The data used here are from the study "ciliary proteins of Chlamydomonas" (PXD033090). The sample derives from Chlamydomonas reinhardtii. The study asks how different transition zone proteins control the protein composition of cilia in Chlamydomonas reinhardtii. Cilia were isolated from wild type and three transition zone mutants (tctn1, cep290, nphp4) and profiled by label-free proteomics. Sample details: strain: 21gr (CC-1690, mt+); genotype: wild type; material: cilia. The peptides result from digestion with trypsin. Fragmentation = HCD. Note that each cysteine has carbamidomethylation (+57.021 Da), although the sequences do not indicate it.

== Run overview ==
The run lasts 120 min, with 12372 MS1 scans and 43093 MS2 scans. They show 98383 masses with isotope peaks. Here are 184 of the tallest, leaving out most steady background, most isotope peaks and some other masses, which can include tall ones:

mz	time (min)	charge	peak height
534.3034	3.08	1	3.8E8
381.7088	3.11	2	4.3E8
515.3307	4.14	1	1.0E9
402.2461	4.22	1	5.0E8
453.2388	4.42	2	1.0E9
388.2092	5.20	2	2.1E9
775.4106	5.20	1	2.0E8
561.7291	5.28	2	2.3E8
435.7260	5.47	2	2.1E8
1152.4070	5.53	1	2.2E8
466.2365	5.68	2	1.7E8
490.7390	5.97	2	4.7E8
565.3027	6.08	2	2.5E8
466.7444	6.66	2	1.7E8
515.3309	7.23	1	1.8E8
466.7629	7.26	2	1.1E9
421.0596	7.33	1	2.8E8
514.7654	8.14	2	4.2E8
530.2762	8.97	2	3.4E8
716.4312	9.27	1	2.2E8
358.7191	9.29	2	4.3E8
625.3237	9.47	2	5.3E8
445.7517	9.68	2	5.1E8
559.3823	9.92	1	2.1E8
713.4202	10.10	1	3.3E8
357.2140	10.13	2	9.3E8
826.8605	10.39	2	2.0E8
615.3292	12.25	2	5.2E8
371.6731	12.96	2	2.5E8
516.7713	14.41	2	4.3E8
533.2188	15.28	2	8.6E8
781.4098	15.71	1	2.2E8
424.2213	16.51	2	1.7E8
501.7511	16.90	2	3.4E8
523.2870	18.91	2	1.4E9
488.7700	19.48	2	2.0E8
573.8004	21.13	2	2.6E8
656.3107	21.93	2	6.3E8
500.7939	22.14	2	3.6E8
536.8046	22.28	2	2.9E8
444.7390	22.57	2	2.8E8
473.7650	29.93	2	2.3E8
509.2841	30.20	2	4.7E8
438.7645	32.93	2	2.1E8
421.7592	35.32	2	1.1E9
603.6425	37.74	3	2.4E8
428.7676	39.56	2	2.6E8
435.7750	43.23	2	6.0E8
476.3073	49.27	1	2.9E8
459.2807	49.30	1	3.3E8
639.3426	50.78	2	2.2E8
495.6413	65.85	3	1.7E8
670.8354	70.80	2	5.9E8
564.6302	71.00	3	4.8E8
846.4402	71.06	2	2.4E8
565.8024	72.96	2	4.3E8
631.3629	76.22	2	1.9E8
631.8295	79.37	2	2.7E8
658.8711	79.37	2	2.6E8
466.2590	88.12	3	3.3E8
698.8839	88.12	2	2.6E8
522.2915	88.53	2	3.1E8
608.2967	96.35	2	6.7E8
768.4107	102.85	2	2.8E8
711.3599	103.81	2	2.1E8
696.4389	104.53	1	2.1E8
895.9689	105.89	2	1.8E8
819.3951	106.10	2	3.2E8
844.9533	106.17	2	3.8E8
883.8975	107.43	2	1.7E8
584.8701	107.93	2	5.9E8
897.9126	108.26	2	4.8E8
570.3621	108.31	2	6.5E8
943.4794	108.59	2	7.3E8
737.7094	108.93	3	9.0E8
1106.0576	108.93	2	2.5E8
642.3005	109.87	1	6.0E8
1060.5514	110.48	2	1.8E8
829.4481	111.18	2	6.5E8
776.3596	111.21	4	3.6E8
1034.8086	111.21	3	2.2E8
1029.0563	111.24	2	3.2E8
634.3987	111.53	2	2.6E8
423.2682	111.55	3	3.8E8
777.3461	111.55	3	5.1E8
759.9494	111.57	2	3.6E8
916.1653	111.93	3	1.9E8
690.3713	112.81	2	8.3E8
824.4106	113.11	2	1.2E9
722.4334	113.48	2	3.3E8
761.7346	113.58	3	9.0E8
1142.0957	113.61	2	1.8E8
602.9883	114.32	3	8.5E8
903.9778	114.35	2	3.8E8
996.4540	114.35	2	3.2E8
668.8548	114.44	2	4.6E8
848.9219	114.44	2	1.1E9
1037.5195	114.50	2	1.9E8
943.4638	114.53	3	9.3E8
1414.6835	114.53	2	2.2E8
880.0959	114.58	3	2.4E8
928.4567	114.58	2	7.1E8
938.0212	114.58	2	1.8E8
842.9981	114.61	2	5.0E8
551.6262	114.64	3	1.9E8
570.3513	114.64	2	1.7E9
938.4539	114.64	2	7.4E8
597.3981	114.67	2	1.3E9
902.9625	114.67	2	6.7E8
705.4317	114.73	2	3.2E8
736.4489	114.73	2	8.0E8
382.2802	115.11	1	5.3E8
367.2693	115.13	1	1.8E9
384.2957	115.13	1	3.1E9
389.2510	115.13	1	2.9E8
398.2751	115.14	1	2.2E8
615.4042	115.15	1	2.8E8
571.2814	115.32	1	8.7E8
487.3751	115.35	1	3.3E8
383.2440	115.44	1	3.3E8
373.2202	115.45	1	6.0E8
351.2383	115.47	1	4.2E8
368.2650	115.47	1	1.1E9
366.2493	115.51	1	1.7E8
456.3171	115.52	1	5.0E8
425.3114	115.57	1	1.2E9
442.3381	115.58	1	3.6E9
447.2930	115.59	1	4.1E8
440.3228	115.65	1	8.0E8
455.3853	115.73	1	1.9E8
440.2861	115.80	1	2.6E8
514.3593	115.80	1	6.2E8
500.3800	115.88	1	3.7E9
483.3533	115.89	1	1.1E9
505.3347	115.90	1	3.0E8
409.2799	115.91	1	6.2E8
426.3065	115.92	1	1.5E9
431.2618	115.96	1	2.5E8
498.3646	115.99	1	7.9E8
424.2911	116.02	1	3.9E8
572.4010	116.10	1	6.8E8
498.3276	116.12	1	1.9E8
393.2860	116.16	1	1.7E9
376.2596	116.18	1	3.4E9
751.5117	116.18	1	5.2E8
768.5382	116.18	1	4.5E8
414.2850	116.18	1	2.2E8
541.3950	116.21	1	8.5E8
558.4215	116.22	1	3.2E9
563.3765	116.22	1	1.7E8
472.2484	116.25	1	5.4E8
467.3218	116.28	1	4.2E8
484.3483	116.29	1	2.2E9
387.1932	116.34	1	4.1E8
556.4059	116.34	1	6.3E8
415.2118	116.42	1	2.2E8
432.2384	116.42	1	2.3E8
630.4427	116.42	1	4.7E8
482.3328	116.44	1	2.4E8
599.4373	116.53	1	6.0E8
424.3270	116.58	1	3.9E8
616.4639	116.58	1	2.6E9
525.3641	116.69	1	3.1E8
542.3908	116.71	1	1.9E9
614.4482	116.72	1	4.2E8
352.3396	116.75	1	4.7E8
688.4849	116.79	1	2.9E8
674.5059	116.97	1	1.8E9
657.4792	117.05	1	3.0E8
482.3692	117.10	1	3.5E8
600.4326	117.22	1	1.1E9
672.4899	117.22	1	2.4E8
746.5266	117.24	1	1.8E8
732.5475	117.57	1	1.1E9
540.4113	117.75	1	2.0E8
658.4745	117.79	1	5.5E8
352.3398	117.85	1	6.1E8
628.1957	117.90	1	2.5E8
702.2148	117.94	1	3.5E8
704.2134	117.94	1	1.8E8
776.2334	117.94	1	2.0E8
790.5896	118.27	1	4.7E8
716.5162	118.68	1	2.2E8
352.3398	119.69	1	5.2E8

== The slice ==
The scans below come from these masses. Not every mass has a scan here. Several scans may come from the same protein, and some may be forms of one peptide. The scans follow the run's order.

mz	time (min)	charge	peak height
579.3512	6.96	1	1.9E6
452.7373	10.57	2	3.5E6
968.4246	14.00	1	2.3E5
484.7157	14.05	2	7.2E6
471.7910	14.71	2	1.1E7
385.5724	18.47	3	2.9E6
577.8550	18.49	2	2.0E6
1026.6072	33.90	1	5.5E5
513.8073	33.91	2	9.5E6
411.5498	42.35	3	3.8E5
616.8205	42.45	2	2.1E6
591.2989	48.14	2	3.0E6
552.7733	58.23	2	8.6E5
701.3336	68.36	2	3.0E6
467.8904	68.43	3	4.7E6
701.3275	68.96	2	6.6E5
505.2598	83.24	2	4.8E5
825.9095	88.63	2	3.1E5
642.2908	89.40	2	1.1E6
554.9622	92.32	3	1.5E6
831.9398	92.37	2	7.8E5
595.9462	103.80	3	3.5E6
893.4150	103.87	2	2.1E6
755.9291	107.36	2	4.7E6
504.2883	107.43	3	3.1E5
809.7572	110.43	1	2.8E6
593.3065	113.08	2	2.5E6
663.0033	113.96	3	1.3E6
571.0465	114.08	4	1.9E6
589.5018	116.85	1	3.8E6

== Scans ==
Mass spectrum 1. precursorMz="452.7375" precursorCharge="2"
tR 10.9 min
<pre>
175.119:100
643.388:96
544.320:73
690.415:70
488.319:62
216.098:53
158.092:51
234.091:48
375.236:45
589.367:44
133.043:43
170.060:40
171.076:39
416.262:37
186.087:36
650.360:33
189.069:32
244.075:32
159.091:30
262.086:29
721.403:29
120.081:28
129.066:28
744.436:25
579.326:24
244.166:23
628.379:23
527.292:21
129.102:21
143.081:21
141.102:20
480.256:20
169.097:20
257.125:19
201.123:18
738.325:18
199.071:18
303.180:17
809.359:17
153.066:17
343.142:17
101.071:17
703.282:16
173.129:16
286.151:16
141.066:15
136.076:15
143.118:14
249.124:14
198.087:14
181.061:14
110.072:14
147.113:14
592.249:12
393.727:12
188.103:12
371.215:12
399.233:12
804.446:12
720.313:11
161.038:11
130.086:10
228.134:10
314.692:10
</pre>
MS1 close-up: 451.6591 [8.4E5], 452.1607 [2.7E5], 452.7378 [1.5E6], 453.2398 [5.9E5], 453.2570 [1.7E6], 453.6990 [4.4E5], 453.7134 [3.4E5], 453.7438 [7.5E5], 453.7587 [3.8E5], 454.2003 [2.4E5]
Sequences that fit:
  CTVQLQR 99%
From: Uncharacterized protein (CHLRE_09g392282v5, A0A2K3DE97)
Annotated peaks: 175.12 [y1], 643.39 [y5], 544.32 [y4], 158.09 [y1-17], 234.09 [a2], 133.04 [a1], 416.26 [y3], 244.08 [b2-18], 262.09 [b2], 744.44 [y6], 527.29 [y4-17], 303.18 [y2], 343.14 [b3-18], 101.07 [Q immonium], 286.15 [y2-17], 399.23 [y3-17]
Further peaks fit a co-eluting peptide: TNTTITVR [z=2] - 216.10 [b2], 375.24 [y3], 488.32 [y4], 589.37 [y5], 690.42 [y6]

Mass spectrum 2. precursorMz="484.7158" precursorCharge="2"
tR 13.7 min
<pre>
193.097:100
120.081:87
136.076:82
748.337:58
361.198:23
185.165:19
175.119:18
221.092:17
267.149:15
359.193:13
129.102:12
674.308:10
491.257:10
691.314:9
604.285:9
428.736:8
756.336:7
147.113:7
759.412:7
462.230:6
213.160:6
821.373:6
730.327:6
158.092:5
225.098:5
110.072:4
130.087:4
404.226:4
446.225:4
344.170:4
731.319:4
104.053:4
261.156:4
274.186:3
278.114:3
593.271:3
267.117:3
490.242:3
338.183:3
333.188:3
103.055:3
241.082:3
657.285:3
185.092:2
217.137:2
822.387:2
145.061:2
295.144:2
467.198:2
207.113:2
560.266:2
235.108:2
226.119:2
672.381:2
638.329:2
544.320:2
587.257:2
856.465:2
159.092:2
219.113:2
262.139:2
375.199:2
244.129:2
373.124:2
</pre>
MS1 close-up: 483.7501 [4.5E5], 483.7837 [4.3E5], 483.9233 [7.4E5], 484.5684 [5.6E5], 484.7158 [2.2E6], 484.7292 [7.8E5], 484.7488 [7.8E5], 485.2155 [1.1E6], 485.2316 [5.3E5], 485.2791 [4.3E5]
Sequences that fit:
  GYGSNEWR 99%
From: Uncharacterized protein (CHLRE_09g392282v5, A0A2K3DE97)
Annotated peaks: 193.10 [a2], 136.08 [Y immonium], 748.34 [y6], 361.20 [y2], 175.12 [y1], 221.09 [b2], 691.31 [y5], 604.29 [y4], 730.33 [y6-18], 158.09 [y1-17], 344.17 [y2-17], 278.11 [b3], 490.24 [y3], 145.06 [internal-GS], 587.26 [y4-17], 159.09 [W immonium]
Further peaks fit a co-eluting peptide: VLYMSNNK [z=2] - 147.11 [y1], 213.16 [b2], 261.16 [y2], 375.20 [y3], 462.23 [y4], 593.27 [y5], 756.34 [y6], 822.39 [b7]

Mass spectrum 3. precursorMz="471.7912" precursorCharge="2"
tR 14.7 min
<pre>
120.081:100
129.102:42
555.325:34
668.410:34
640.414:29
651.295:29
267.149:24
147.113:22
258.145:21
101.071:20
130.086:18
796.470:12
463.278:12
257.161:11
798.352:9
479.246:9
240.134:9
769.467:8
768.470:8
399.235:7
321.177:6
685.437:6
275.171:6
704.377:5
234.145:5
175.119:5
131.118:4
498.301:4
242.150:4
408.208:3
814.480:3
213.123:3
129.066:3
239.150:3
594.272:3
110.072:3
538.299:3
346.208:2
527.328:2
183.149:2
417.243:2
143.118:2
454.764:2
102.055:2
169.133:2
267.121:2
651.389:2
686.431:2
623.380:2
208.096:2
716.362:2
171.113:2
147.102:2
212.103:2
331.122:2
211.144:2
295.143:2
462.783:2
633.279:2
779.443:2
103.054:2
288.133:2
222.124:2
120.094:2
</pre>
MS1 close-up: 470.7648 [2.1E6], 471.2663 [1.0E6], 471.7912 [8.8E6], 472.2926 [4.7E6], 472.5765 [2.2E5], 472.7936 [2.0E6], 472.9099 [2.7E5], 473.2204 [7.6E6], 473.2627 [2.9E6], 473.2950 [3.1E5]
Sequences that fit:
  RLEVGLQK 99%
From: Uncharacterized protein (CHLRE_09g392282v5, A0A2K3DE97)
Annotated peaks: 129.10 [y1-18], 555.33 [b5], 668.41 [b6], 640.41 [a6], 147.11 [y1], 258.15 [y2-17], 101.07 [Q immonium], 130.09 [y1-17], 796.47 [b7], 463.28 [precursor-17^2], 257.16 [y2-18], 768.47 [a7], 399.24 [b3], 275.17 [y2], 498.30 [b4], 538.30 [b5-17], 527.33 [a5], 102.06 [E immonium], 651.39 [b6-17], 462.78 [precursor-18^2], 779.44 [b7-17]

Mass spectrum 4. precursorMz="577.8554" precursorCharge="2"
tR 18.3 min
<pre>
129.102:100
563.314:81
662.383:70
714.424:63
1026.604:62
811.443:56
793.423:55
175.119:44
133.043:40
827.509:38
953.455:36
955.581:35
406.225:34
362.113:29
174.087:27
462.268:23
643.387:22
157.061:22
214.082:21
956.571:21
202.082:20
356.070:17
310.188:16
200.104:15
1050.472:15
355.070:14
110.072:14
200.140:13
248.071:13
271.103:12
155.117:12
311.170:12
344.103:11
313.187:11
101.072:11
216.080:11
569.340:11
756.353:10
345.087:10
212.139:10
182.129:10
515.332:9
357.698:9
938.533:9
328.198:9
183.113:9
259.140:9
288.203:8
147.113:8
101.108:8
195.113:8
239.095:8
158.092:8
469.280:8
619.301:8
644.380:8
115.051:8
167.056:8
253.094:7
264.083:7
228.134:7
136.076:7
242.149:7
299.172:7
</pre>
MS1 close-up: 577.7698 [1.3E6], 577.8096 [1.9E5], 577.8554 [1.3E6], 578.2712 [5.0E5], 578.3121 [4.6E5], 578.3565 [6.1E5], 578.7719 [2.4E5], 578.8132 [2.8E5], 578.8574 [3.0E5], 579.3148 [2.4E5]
Sequences that fit:
  KAQLAQQVLR 99%
From: Uncharacterized protein (CHLRE_09g392282v5, A0A2K3DE97)
Annotated peaks: 714.42 [y6], 1026.60 [y9], 175.12 [y1], 827.51 [y7], 955.58 [y8], 643.39 [y5], 310.19 [b3-18], 200.14 [b2], 311.17 [b3-17], 313.19 [internal-AQL], 101.07 [Q immonium], 569.34 [precursor-17^2], 182.13 [b2-18], 515.33 [y4], 938.53 [y8-17], 328.20 [b3], 183.11 [b2-17], 288.20 [y2], 101.11 [a1], 158.09 [y1-17], 469.28 [internal-QQVL]
Further peaks fit a co-eluting peptide: NSCMVTSVTR [z=2] - 202.08 [b2], 362.11 [b3], 462.27 [y4], 563.31 [y5], 662.38 [y6], 793.42 [y7], 953.46 [y8]

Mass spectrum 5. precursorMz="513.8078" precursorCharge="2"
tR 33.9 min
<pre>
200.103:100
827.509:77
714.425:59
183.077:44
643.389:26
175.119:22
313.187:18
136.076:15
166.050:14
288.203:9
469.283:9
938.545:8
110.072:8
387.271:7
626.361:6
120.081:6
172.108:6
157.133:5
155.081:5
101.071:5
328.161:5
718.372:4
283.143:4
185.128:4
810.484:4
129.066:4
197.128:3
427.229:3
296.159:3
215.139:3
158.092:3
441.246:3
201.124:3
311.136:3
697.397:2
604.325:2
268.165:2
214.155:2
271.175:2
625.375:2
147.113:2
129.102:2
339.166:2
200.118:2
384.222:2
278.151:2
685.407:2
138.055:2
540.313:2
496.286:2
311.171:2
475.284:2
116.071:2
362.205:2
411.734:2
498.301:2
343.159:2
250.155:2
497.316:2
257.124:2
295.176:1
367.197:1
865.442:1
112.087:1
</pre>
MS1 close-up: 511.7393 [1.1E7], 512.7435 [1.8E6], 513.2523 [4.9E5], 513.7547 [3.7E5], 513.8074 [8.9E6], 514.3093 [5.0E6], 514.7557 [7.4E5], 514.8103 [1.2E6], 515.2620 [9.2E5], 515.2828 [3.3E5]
Against scan 4, the neutral mass is about 128.10 Da lighter. Recurring here: scan 4's y1, y2, y5, y6 and y7. Shifted by that mass: that scan's b3 to 200.10 (b2 here).
Sequences that fit:
  AQLAQQVLR 99%
From: Uncharacterized protein (CHLRE_09g392282v5, A0A2K3DE97)
Annotated peaks: 200.10 [b2], 827.51 [y7], 714.43 [y6], 183.08 [b2-17], 643.39 [y5], 175.12 [y1], 313.19 [b3], 288.20 [y2], 938.55 [y8-17], 387.27 [y3], 626.36 [y5-17], 172.11 [a2], 157.13 [internal-LA-28], 101.07 [Q immonium], 328.16 [internal-AQQ], 185.13 [internal-LA], 810.48 [y7-17], 427.23 [internal-AQQV], 296.16 [b3-17], 158.09 [y1-17], 441.25 [internal-QLAQ], 697.40 [y6-17], 271.18 [y2-17], 384.22 [b4], 498.30 [y4-17], 497.32 [y4-18], 257.12 [internal-QQ], 295.18 [b3-18], 367.20 [b4-17], 112.09 [R-17 immonium]
Further peaks fit a co-eluting peptide: YFGGELGGTK [z=2] - 147.11 [y1], 362.21 [y4], 475.28 [y5], 718.37 [y8], 865.44 [y9]

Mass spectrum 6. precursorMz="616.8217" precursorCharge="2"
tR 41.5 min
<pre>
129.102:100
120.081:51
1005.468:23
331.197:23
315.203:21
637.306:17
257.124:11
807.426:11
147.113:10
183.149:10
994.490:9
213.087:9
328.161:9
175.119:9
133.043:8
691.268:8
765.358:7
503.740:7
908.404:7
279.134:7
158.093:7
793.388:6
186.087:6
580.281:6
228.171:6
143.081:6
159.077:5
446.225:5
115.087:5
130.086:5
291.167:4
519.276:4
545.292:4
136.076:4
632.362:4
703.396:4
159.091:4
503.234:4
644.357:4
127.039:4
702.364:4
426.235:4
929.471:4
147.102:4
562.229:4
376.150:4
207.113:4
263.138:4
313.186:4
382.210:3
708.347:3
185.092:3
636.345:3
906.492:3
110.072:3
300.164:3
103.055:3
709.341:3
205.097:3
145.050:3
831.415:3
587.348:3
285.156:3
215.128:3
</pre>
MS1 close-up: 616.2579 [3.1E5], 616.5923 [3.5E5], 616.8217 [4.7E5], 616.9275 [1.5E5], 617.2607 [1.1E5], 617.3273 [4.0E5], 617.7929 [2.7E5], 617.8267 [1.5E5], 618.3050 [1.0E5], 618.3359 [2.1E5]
Sequences that fit:
  KVPDYWEPAK 99%
From: Uncharacterized protein (CHLRE_09g392282v5, A0A2K3DE97)
Annotated peaks: 129.10 [y1-18], 1005.47 [y8], 315.20 [y3], 147.11 [y1], 793.39 [y6], 228.17 [b2], 130.09 [y1-17], 136.08 [Y immonium], 159.09 [W immonium], 503.23 [y8^2], 426.24 [y4-18]

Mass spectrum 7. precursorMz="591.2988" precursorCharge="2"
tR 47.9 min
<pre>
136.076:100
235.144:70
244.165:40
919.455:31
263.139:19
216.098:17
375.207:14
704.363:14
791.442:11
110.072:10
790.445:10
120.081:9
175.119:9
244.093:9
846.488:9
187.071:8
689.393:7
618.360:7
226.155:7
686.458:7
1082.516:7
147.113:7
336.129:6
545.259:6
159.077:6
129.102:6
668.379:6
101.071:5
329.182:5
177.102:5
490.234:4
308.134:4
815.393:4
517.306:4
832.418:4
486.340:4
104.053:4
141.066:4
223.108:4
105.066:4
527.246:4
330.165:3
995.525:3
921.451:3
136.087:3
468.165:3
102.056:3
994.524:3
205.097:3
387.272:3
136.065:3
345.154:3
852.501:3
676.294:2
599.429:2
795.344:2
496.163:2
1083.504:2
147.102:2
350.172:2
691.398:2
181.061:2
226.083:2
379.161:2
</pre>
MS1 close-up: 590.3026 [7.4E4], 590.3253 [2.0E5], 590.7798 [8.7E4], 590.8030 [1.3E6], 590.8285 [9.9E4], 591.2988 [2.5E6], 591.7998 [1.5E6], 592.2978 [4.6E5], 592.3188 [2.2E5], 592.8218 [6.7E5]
Sequences that fit:
  VYSQITDMPK 99%
From: Uncharacterized protein (CHLRE_09g392282v5, A0A2K3DE97)
Annotated peaks: 136.08 [Y immonium], 235.14 [a2], 244.17 [y2], 919.46 [y8], 263.14 [b2], 216.10 [internal-SQ], 375.21 [y3], 704.36 [y6], 226.16 [y2-18], 1082.52 [y9], 147.11 [y1], 129.10 [y1-18], 101.07 [Q immonium], 329.18 [internal-SQI], 490.23 [y4], 815.39 [y7-17], 832.42 [y7], 104.05 [M immonium], 330.17 [internal-ITD], 350.17 [b3], 379.16 [internal-YSQ]

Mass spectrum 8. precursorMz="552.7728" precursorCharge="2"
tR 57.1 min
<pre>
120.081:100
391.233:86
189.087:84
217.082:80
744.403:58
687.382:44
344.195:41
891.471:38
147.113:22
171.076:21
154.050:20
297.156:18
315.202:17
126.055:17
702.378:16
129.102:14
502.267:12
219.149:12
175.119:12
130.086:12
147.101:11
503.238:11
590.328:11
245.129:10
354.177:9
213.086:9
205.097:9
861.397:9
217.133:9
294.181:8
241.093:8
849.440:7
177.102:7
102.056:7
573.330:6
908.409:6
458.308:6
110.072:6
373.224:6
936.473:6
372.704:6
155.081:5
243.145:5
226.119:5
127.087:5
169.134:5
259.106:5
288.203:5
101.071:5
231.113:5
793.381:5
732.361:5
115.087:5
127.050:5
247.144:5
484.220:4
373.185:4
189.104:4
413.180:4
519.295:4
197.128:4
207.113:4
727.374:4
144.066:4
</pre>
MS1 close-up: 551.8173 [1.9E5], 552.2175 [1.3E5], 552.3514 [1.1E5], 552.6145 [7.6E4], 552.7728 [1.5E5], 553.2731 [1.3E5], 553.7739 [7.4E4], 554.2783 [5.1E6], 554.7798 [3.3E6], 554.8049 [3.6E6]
Against scan 6, this peptide measures about 128.10 Da lighter. The peaks in common include scan 6's y1, y3, y6 and y8^2.
Sequences that fit:
  VPDYWEPAK 90%
From: Uncharacterized protein (CHLRE_09g392282v5, A0A2K3DE97)
Annotated peaks: 147.11 [y1], 315.20 [y3], 129.10 [y1-18], 130.09 [y1-17], 503.24 [y8^2], 102.06 [E immonium], 908.41 [y7], 169.13 [a2], 793.38 [y6], 197.13 [b2]

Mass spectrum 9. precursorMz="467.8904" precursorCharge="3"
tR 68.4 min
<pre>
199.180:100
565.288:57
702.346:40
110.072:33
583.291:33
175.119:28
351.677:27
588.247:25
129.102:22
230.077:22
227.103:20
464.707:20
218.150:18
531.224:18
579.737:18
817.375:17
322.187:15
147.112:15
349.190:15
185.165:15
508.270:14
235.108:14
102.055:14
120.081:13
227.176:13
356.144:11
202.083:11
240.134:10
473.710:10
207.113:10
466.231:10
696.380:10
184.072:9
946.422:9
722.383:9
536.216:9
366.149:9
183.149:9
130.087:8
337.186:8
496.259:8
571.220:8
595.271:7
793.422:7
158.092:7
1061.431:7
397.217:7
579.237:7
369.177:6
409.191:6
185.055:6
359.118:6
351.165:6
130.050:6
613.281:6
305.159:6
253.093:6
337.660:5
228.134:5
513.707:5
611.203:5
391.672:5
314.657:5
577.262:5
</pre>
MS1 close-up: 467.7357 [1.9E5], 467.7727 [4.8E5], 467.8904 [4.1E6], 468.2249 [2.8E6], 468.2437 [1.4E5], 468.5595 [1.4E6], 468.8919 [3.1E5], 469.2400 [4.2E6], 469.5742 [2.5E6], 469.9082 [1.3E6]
Sequences that fit:
  LINDEDHGWFR 99%
From: Uncharacterized protein (CHLRE_09g392282v5, A0A2K3DE97)
Annotated peaks: 199.18 [a2], 565.29 [y4], 702.35 [y5], 110.07 [H immonium], 175.12 [y1], 351.68 [y5^2], 588.25 [y9^2], 230.08 [internal-ND], 464.71 [y7-18^2], 531.22 [y8^2], 579.74 [y9-17^2], 817.38 [y6], 322.19 [y2], 508.27 [y3], 102.06 [E immonium], 120.08 [F immonium], 227.18 [b2], 202.08 [internal-ND-28], 473.71 [y7^2], 946.42 [y7], 158.09 [y1-17], 579.24 [y9-18^2], 409.19 [y6^2], 359.12 [internal-NDE], 305.16 [y2-17], 253.09 [internal-DH], 228.13 [internal-IN]

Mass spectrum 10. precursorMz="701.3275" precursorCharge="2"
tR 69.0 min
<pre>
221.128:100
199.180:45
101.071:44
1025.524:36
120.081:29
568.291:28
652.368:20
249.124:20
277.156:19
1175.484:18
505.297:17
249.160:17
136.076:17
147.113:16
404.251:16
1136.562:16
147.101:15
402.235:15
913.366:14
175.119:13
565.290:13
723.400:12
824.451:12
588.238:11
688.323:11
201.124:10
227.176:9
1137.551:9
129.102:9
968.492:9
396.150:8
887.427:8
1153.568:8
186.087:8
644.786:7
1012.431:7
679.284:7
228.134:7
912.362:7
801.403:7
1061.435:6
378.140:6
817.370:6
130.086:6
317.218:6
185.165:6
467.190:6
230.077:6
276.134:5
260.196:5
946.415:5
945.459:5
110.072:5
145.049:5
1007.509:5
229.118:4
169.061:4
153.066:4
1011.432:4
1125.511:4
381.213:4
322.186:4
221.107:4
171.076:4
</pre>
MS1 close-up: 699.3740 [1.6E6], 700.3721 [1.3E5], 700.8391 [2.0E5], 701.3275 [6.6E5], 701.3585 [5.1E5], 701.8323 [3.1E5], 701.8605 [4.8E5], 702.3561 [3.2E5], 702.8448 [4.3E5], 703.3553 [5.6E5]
The same neutral mass as scan 9, in a different charge state. The peaks in common include scan 9's b2, y1, y2, y4, y6, y7 and y9^2.
Sequences that fit:
  LINDEDHGWFR 90%
From: Uncharacterized protein (CHLRE_09g392282v5, A0A2K3DE97)
Annotated peaks: 199.18 [a2], 120.08 [F immonium], 1175.48 [y9], 175.12 [y1], 565.29 [y4], 588.24 [y9^2], 227.18 [b2], 644.79 [y10^2], 1061.44 [y8], 817.37 [y6], 946.42 [y7], 110.07 [H immonium], 322.19 [y2]
Further peaks fit a co-eluting peptide: TFQGGSTAFTSGLK [z=2] - 147.11 [y1], 249.12 [b2], 260.20 [y2], 317.22 [y3], 404.25 [y4], 505.30 [y5], 652.37 [y6], 723.40 [y7], 824.45 [y8], 1025.52 [y11]

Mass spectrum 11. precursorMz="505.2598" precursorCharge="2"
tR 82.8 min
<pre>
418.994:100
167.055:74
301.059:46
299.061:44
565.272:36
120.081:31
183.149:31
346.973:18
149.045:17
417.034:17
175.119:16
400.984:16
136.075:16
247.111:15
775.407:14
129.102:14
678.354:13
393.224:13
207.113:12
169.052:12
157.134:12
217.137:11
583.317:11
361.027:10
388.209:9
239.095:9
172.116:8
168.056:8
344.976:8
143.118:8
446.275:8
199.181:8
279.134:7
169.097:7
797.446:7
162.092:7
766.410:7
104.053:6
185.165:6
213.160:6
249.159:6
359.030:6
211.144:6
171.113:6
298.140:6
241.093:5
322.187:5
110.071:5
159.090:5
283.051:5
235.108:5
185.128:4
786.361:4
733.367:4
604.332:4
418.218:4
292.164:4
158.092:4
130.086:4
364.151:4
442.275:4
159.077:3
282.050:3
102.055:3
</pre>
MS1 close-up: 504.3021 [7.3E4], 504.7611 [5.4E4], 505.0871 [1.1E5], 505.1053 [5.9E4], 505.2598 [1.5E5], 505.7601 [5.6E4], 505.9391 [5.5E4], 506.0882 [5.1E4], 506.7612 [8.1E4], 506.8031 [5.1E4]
Sequences that fit:
  FSPIGDAFR 99%
From: Uncharacterized protein (CHLRE_09g392282v5, A0A2K3DE97)
Annotated peaks: 565.27 [y5], 120.08 [F immonium], 175.12 [y1], 775.41 [y7], 678.35 [y6], 393.22 [y3], 207.11 [a2], 388.21 [y7^2], 322.19 [y2], 235.11 [b2], 158.09 [y1-17]

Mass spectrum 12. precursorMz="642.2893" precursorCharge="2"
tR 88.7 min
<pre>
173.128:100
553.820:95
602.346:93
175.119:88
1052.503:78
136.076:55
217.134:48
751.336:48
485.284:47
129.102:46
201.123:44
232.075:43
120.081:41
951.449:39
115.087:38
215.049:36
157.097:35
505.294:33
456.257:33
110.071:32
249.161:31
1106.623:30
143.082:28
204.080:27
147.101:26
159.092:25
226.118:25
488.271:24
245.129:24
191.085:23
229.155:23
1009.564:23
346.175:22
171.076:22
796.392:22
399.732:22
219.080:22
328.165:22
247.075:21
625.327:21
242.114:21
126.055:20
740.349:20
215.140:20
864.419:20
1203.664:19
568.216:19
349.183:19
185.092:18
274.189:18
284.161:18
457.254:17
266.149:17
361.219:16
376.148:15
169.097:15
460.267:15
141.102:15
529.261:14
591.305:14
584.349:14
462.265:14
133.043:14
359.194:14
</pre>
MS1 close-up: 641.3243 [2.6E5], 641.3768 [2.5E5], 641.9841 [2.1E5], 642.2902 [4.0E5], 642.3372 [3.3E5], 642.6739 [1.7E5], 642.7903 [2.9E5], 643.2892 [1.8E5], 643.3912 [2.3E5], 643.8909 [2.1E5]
Sequences that fit:
  ACTSICMWVR 99%
From: Uncharacterized protein (CHLRE_09g392282v5, A0A2K3DE97)
Annotated peaks: 175.12 [y1], 1052.50 [y8], 751.34 [y5], 232.08 [b2], 951.45 [y7], 204.08 [a2], 159.09 [W immonium], 864.42 [y6], 274.19 [y2], 460.27 [y3], 591.31 [y4], 133.04 [C(cam) immonium]

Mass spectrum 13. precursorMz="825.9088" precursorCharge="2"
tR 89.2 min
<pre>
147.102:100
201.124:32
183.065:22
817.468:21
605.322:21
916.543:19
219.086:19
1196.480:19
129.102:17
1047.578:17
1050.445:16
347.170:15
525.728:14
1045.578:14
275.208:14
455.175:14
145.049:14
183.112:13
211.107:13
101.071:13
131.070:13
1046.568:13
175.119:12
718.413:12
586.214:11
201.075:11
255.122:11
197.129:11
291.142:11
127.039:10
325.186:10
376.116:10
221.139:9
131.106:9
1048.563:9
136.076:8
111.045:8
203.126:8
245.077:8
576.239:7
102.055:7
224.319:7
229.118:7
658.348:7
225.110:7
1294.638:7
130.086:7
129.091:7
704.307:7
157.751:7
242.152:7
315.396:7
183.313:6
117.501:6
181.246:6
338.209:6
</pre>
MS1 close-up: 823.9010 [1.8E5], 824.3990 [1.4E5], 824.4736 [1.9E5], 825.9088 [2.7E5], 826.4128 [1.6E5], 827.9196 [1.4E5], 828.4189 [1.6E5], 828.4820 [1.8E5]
Sequences that fit:
  EVEDMMVVITNDKK 99%
From: Uncharacterized protein (CHLRE_09g392282v5, A0A2K3DE97)
Annotated peaks: 201.12 [a2], 817.47 [y7], 605.32 [y5], 916.54 [y8], 129.10 [y1-18], 1047.58 [y9], 275.21 [y2], 455.18 [b4-18], 211.11 [b2-18], 718.41 [y6], 586.21 [b5-18], 376.12 [internal-EDM], 102.06 [a1], 229.12 [b2], 130.09 [y1-17]

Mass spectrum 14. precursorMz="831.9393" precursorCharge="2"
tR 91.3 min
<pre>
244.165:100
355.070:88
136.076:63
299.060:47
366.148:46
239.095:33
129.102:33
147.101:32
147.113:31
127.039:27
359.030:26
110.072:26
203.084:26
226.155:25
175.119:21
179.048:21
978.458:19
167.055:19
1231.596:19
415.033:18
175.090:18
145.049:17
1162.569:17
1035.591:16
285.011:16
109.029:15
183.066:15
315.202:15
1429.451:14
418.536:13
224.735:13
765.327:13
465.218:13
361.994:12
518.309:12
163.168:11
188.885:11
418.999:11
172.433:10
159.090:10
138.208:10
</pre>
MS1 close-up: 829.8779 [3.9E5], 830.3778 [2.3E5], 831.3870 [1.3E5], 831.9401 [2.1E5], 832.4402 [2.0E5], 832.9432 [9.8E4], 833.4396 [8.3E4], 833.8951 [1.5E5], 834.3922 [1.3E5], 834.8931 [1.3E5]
Sequences that fit:
  AMYVYHNVALSVAPK 99%
From: Uncharacterized protein (CHLRE_09g392282v5, A0A2K3DE97)
Annotated peaks: 244.17 [y2], 136.08 [Y immonium], 366.15 [b3], 129.10 [y1-18], 147.11 [y1], 110.07 [H immonium], 203.08 [b2], 226.16 [y2-18], 978.46 [b8], 1231.60 [b11-18], 175.09 [a2], 1162.57 [b10], 1035.59 [y10], 315.20 [y3], 765.33 [b6], 465.22 [b4], 518.31 [y10^2]

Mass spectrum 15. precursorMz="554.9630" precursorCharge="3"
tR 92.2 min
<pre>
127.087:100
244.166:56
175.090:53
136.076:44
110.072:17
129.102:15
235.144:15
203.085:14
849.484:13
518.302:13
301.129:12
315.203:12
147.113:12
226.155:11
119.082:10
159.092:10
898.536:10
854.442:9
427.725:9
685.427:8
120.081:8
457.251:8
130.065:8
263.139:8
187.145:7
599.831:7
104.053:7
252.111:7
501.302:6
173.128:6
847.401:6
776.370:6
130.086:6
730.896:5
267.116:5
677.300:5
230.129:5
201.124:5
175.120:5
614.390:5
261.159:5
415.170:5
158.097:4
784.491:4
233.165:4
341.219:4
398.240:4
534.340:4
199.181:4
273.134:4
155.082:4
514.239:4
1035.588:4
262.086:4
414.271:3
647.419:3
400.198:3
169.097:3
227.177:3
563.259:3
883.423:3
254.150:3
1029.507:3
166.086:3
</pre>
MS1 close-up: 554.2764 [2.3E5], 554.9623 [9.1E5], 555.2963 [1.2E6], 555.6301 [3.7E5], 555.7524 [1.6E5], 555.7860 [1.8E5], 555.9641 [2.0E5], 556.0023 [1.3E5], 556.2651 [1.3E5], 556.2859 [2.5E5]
Same neutral mass as scan 14, in a different charge state. Shared peaks include scan 14's b2, y1, y2, y3, y10 and y10^2.
Sequences that fit:
  AMYVYHNVALSVAPK 99%
From: Uncharacterized protein (CHLRE_09g392282v5, A0A2K3DE97)
Annotated peaks: 244.17 [y2], 175.09 [a2], 136.08 [Y immonium], 110.07 [H immonium], 129.10 [y1-18], 235.14 [internal-YV-28], 203.09 [b2], 518.30 [y10^2], 301.13 [internal-YH], 315.20 [y3], 147.11 [y1], 226.16 [y2-18], 898.54 [y9], 685.43 [y7], 263.14 [internal-YV], 599.83 [y11^2], 104.05 [M immonium], 252.11 [internal-HN], 501.30 [y5], 173.13 [internal-LS-28], 130.09 [y1-17], 730.90 [y13^2], 201.12 [internal-LS], 614.39 [y6], 415.17 [internal-YHN], 784.49 [y8], 398.24 [internal-NVAL], 273.13 [internal-YH-28], 514.24 [internal-VYHN], 1035.59 [y10], 414.27 [y4], 400.20 [internal-VYH], 169.10 [internal-AP], 563.26 [internal-YVYH]

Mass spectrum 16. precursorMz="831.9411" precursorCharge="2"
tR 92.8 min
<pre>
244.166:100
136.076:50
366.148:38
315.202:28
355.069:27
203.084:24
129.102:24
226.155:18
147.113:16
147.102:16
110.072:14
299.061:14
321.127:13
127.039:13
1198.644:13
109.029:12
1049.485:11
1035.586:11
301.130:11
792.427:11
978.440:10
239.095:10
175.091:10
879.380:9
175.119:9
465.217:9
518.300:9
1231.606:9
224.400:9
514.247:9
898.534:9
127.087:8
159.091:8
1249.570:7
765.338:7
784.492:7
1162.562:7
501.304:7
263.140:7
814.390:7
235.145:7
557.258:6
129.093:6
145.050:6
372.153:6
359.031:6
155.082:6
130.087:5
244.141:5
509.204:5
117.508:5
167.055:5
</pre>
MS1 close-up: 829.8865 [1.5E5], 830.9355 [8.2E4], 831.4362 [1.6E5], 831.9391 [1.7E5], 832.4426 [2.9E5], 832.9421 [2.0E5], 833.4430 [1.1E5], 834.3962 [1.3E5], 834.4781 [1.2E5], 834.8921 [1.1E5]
Same neutral mass as scan 15, in a different charge state. Shared peaks include that scan's y1, y2, y3, y5, y8, y9, y10 and y10^2.
Sequences that fit:
  AMYVYHNVALSVAPK 99%
From: Uncharacterized protein (CHLRE_09g392282v5, A0A2K3DE97)
Annotated peaks: 244.17 [y2], 136.08 [Y immonium], 366.15 [b3], 315.20 [y3], 203.08 [b2], 129.10 [y1-18], 226.16 [y2-18], 147.11 [y1], 110.07 [H immonium], 1198.64 [y11], 1049.49 [b9], 1035.59 [y10], 301.13 [internal-YH], 978.44 [b8], 175.09 [a2], 879.38 [b7], 465.22 [b4], 518.30 [y10^2], 1231.61 [b11-18], 898.53 [y9], 765.34 [b6], 784.49 [y8], 1162.56 [b10], 501.30 [y5], 263.14 [internal-YV], 235.15 [internal-YV-28], 130.09 [y1-17]

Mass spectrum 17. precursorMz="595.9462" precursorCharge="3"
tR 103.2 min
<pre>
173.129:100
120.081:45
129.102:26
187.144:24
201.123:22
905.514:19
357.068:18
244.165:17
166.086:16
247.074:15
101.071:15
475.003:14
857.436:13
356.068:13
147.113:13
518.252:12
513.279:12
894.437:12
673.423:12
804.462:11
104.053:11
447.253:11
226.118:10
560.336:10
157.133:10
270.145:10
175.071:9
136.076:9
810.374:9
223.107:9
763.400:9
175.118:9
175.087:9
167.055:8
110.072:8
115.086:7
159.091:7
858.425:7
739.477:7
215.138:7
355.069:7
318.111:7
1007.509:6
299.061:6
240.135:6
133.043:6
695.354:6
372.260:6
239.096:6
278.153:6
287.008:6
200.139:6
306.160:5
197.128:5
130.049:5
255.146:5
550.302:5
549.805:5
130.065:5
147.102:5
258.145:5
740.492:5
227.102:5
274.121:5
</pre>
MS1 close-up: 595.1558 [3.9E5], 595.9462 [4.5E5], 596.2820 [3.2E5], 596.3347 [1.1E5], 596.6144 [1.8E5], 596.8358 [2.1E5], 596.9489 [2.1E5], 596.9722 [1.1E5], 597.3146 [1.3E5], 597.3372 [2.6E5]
Sequences that fit:
  TVMDATCIMFDEKPK 99%
From: Uncharacterized protein (CHLRE_09g392282v5, A0A2K3DE97)
Annotated peaks: 173.13 [a2], 120.08 [F immonium], 129.10 [y1-18], 201.12 [b2], 244.17 [y2], 147.11 [y1], 894.44 [y7], 104.05 [M immonium], 763.40 [y6], 318.11 [internal-MDA], 133.04 [C(cam) immonium], 372.26 [y3]
Further peaks fit a co-eluting peptide: SSITMILGATAK [z=2] - 175.07 [b2], 447.25 [y5], 560.34 [y6], 673.42 [y7], 804.46 [y8], 905.51 [y9]

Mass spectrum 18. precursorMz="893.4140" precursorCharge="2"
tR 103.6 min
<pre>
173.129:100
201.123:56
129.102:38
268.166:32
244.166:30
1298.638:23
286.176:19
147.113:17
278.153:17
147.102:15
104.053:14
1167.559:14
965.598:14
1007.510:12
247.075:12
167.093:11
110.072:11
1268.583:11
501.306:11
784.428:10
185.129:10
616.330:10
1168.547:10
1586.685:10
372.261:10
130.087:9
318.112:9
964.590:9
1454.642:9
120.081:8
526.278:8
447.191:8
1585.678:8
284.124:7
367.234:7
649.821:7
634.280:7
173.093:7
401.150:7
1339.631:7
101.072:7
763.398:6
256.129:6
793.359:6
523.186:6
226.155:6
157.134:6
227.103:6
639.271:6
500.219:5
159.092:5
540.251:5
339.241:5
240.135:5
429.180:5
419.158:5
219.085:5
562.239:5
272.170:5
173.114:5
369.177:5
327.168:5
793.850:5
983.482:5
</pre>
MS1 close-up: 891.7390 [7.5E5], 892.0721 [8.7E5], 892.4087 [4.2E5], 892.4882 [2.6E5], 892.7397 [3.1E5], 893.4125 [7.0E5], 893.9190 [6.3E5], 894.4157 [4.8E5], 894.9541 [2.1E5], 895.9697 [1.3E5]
The same neutral mass as scan 17, at another charge and at about the same time. Recurring here: that scan's b2, y1, y2, y3 and y6.
Sequences that fit:
  TVMDATCIMFDEKPK 99%
From: Uncharacterized protein (CHLRE_09g392282v5, A0A2K3DE97)
Annotated peaks: 173.13 [a2], 201.12 [b2], 129.10 [y1-18], 244.17 [y2], 147.11 [y1], 104.05 [M immonium], 1167.56 [y9], 1007.51 [y8], 247.08 [internal-MD], 1268.58 [y10], 501.31 [y4], 616.33 [y5], 1586.69 [y13 M+1], 372.26 [y3], 130.09 [y1-17], 318.11 [internal-MDA], 1454.64 [y12], 120.08 [F immonium], 447.19 [b4], 1585.68 [y13], 173.09 [internal-AT], 1339.63 [y11], 763.40 [y6], 793.36 [y13^2], 523.19 [internal-MFDE], 226.16 [y2-18], 500.22 [b5-18], 429.18 [b4-18], 419.16 [internal-MDAT]

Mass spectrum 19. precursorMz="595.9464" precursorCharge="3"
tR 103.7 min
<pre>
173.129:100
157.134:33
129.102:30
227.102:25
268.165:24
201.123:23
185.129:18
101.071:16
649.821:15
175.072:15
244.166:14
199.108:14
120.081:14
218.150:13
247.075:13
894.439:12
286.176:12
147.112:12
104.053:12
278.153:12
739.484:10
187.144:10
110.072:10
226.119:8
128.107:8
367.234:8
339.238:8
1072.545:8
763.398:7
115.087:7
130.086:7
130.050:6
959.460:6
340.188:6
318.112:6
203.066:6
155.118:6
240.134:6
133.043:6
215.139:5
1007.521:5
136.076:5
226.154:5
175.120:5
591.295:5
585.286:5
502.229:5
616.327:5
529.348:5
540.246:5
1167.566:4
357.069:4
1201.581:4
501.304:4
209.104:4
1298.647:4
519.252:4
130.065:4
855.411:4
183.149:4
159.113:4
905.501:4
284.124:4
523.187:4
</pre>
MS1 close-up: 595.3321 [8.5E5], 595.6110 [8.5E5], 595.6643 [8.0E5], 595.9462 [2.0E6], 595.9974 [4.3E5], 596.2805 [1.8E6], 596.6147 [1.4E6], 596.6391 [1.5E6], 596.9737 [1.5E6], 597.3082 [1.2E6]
The same precursor as scan 17. The peaks in common include scan 17's b2, y1, y2, y6 and y7.
Sequences that fit:
  TVMDATCIMFDEKPK 99%
From: Uncharacterized protein (CHLRE_09g392282v5, A0A2K3DE97)
Annotated peaks: 173.13 [a2], 129.10 [y1-18], 201.12 [b2], 244.17 [y2], 120.08 [F immonium], 894.44 [y7], 147.11 [y1], 104.05 [M immonium], 763.40 [y6], 130.09 [y1-17], 318.11 [internal-MDA], 133.04 [C(cam) immonium], 1007.52 [y8], 226.15 [y2-18], 616.33 [y5], 501.30 [y4], 523.19 [internal-MFDE]

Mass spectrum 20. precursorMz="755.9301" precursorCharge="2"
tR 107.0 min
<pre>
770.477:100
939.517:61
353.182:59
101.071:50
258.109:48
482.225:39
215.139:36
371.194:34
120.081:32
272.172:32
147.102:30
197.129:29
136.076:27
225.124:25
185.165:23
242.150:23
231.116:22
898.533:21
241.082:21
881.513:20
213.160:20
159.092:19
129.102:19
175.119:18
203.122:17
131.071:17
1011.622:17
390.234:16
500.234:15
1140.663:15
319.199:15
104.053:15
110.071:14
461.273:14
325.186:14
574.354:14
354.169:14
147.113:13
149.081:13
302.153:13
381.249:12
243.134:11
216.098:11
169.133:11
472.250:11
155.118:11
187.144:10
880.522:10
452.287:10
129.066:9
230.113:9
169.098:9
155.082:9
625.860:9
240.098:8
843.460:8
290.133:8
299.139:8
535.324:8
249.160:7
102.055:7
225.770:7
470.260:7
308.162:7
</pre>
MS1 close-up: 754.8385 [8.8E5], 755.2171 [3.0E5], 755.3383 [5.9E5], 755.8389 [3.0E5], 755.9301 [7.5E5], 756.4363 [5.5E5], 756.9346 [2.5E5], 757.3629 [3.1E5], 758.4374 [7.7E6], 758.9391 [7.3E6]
Sequences that fit:
  ELQELQPVLAATAK 99%
From: Uncharacterized protein (CHLRE_09g392282v5, A0A2K3DE97)
Annotated peaks: 770.48 [y8], 353.18 [b3-18], 101.07 [Q immonium], 258.11 [internal-QE], 482.23 [b4-18], 215.14 [a2], 371.19 [b3], 197.13 [internal-PV], 225.12 [b2-18], 185.17 [internal-VL-28], 242.15 [internal-LQ], 898.53 [y9], 881.51 [y9-17], 213.16 [internal-VL], 129.10 [y1-18], 1011.62 [y10], 390.23 [y4], 500.23 [b4], 1140.66 [y11], 319.20 [y3], 461.27 [y5], 325.19 [internal-QPV], 574.35 [y6], 354.17 [b3-17], 147.11 [y1], 381.25 [internal-PVLA], 243.13 [b2], 169.13 [internal-PV-28], 880.52 [y9-18], 452.29 [internal-PVLAA], 230.11 [internal-QE-28], 625.86 [y12-18^2], 240.10 [internal-QE-18], 102.06 [a1]

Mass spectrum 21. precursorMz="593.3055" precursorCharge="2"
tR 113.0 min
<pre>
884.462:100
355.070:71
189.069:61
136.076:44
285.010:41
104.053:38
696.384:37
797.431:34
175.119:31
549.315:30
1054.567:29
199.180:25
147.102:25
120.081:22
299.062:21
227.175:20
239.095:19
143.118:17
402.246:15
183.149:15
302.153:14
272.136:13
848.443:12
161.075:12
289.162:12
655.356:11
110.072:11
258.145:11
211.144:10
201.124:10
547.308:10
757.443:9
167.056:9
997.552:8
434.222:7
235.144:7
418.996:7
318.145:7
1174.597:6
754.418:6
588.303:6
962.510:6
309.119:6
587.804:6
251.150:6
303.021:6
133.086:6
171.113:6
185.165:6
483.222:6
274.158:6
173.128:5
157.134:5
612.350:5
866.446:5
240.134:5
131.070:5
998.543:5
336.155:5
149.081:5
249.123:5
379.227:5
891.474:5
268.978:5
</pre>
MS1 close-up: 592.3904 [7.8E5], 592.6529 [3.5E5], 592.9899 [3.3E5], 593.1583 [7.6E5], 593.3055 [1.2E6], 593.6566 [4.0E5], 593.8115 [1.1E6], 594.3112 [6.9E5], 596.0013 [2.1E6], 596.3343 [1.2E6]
Sequences that fit:
  MGISTFFINR 90%
From: Uncharacterized protein (CHLRE_09g392282v5, A0A2K3DE97)
Annotated peaks: 884.46 [y7], 189.07 [b2], 104.05 [M immonium], 696.38 [y5], 797.43 [y6], 175.12 [y1], 549.32 [y4], 1054.57 [y9], 120.08 [F immonium], 143.12 [internal-GI-28], 402.25 [y3], 302.15 [b3], 272.14 [y2-17], 161.08 [a2], 289.16 [y2], 258.15 [internal-GIS], 201.12 [internal-IS], 997.55 [y8], 434.22 [y7-17^2], 318.15 [internal-STF-18], 171.11 [internal-GI], 483.22 [internal-STFF], 274.16 [a3], 173.13 [internal-IS-28], 866.45 [y7-18], 240.13 [internal-GIS-18], 336.16 [internal-STF], 249.12 [internal-TF]

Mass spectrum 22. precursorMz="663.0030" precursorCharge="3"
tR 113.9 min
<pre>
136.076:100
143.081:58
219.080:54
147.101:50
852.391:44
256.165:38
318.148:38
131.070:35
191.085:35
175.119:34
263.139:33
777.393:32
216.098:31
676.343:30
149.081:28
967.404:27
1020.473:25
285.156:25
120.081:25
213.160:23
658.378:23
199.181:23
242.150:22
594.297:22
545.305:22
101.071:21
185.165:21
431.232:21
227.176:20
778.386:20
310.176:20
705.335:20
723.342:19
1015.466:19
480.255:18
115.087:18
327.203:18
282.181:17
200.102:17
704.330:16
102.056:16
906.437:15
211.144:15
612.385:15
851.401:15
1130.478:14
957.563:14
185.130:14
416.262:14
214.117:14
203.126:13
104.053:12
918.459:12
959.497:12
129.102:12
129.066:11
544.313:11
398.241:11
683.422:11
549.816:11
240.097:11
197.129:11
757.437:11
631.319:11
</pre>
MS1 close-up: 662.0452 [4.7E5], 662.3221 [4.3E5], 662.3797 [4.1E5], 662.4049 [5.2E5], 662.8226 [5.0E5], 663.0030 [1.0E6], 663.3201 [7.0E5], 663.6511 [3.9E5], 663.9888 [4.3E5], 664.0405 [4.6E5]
Sequences that fit:
  AALAAAQEQLNETMEQLR 99%
From: Uncharacterized protein (CHLRE_09g392282v5, A0A2K3DE97)
Annotated peaks: 143.08 [b2], 256.17 [b3], 175.12 [y1], 777.39 [y6], 676.34 [y5], 1020.47 [y8], 545.31 [y4], 101.07 [Q immonium], 115.09 [a2], 327.20 [b4], 102.06 [E immonium], 906.44 [y7], 416.26 [y3], 214.12 [internal-AAA], 104.05 [M immonium], 398.24 [b5], 631.32 [y10^2]

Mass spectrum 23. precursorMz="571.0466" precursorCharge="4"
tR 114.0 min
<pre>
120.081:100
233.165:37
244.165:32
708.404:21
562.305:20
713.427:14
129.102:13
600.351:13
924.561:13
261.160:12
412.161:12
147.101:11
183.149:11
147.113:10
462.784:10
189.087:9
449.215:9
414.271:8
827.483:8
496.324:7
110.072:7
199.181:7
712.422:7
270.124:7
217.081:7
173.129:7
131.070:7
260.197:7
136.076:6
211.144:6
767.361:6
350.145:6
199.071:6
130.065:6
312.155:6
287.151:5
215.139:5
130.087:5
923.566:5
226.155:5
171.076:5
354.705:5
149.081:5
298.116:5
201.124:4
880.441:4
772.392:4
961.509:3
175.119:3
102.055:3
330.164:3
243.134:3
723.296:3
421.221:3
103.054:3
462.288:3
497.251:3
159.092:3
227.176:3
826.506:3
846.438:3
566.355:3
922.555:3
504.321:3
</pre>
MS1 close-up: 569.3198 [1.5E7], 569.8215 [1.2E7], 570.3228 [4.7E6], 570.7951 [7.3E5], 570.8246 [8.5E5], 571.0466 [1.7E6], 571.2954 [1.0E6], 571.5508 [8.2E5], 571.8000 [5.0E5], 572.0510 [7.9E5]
Sequences that fit:
  FLESLFSYDKDNIPDHVIK isolated at M+1 90%
From: Uncharacterized protein (CHLRE_09g392282v5, A0A2K3DE97)
Annotated peaks: 120.08 [F immonium], 233.17 [a2], 708.40 [y6], 129.10 [y1-18], 261.16 [b2], 147.11 [y1], 449.22 [internal-PDHV], 496.32 [y4], 110.07 [H immonium], 260.20 [y2], 136.08 [Y immonium], 350.15 [internal-PDH], 312.16 [internal-LES-18], 130.09 [y1-17], 354.71 [y6^2], 772.39 [y13^2], 102.06 [E immonium], 330.16 [internal-LES]

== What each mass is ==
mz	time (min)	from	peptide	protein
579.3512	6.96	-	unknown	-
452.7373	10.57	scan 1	CTVQLQR	Uncharacterized protein (A0A2K3DE97)
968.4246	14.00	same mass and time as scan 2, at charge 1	GYGSNEWR	Uncharacterized protein (A0A2K3DE97)
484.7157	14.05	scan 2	GYGSNEWR	Uncharacterized protein (A0A2K3DE97)
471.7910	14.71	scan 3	RLEVGLQK	Uncharacterized protein (A0A2K3DE97)
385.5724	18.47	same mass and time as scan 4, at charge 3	KAQLAQQVLR	Uncharacterized protein (A0A2K3DE97)
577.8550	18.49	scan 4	KAQLAQQVLR	Uncharacterized protein (A0A2K3DE97)
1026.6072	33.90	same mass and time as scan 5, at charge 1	AQLAQQVLR	Uncharacterized protein (A0A2K3DE97)
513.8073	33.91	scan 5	AQLAQQVLR	Uncharacterized protein (A0A2K3DE97)
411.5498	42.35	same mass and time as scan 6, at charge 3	KVPDYWEPAK	Uncharacterized protein (A0A2K3DE97)
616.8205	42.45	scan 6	KVPDYWEPAK	Uncharacterized protein (A0A2K3DE97)
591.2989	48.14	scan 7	VYSQITDMPK	Uncharacterized protein (A0A2K3DE97)
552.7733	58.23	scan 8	VPDYWEPAK	Uncharacterized protein (A0A2K3DE97)
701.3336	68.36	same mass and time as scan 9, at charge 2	LINDEDHGWFR	Uncharacterized protein (A0A2K3DE97)
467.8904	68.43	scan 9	LINDEDHGWFR	Uncharacterized protein (A0A2K3DE97)
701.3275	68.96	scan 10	LINDEDHGWFR	Uncharacterized protein (A0A2K3DE97)
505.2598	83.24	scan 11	FSPIGDAFR	Uncharacterized protein (A0A2K3DE97)
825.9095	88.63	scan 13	EVEDMMVVITNDKK	Uncharacterized protein (A0A2K3DE97)
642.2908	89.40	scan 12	ACTSICMWVR	Uncharacterized protein (A0A2K3DE97)
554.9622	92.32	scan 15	AMYVYHNVALSVAPK	Uncharacterized protein (A0A2K3DE97)
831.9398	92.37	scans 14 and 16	AMYVYHNVALSVAPK	Uncharacterized protein (A0A2K3DE97)
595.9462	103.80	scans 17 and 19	TVMDATCIMFDEKPK	Uncharacterized protein (A0A2K3DE97)
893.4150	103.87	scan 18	TVMDATCIMFDEKPK	Uncharacterized protein (A0A2K3DE97)
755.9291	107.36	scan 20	ELQELQPVLAATAK	Uncharacterized protein (A0A2K3DE97)
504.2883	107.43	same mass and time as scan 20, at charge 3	ELQELQPVLAATAK	Uncharacterized protein (A0A2K3DE97)
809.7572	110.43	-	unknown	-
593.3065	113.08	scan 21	MGISTFFINR	Uncharacterized protein (A0A2K3DE97)
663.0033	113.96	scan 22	AALAAAQEQLNETMEQLR	Uncharacterized protein (A0A2K3DE97)
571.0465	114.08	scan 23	FLESLFSYDKDNIPDHVIK isolated at M+1	Uncharacterized protein (A0A2K3DE97)
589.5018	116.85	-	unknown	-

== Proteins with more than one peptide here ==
- Scans 1, 2, 3, 4, 5, 6, 7, 8, 9, 10, 11, 12, 13, 14, 15, 16, 17, 18, 19, 20, 21, 22 and 23: 18 peptides of Uncharacterized protein (CHLRE_09g392282v5, A0A2K3DE97). These scans cover residues 2365-2375, 2413-2422, 2501-2508, 2582-2591, 2602-2610, 2717-2724, 2738-2765, 2836-2850, 2861-2870, 2879-2897, 2919-2943, 2945-2962 and 2989-3005 of its 4165 residues.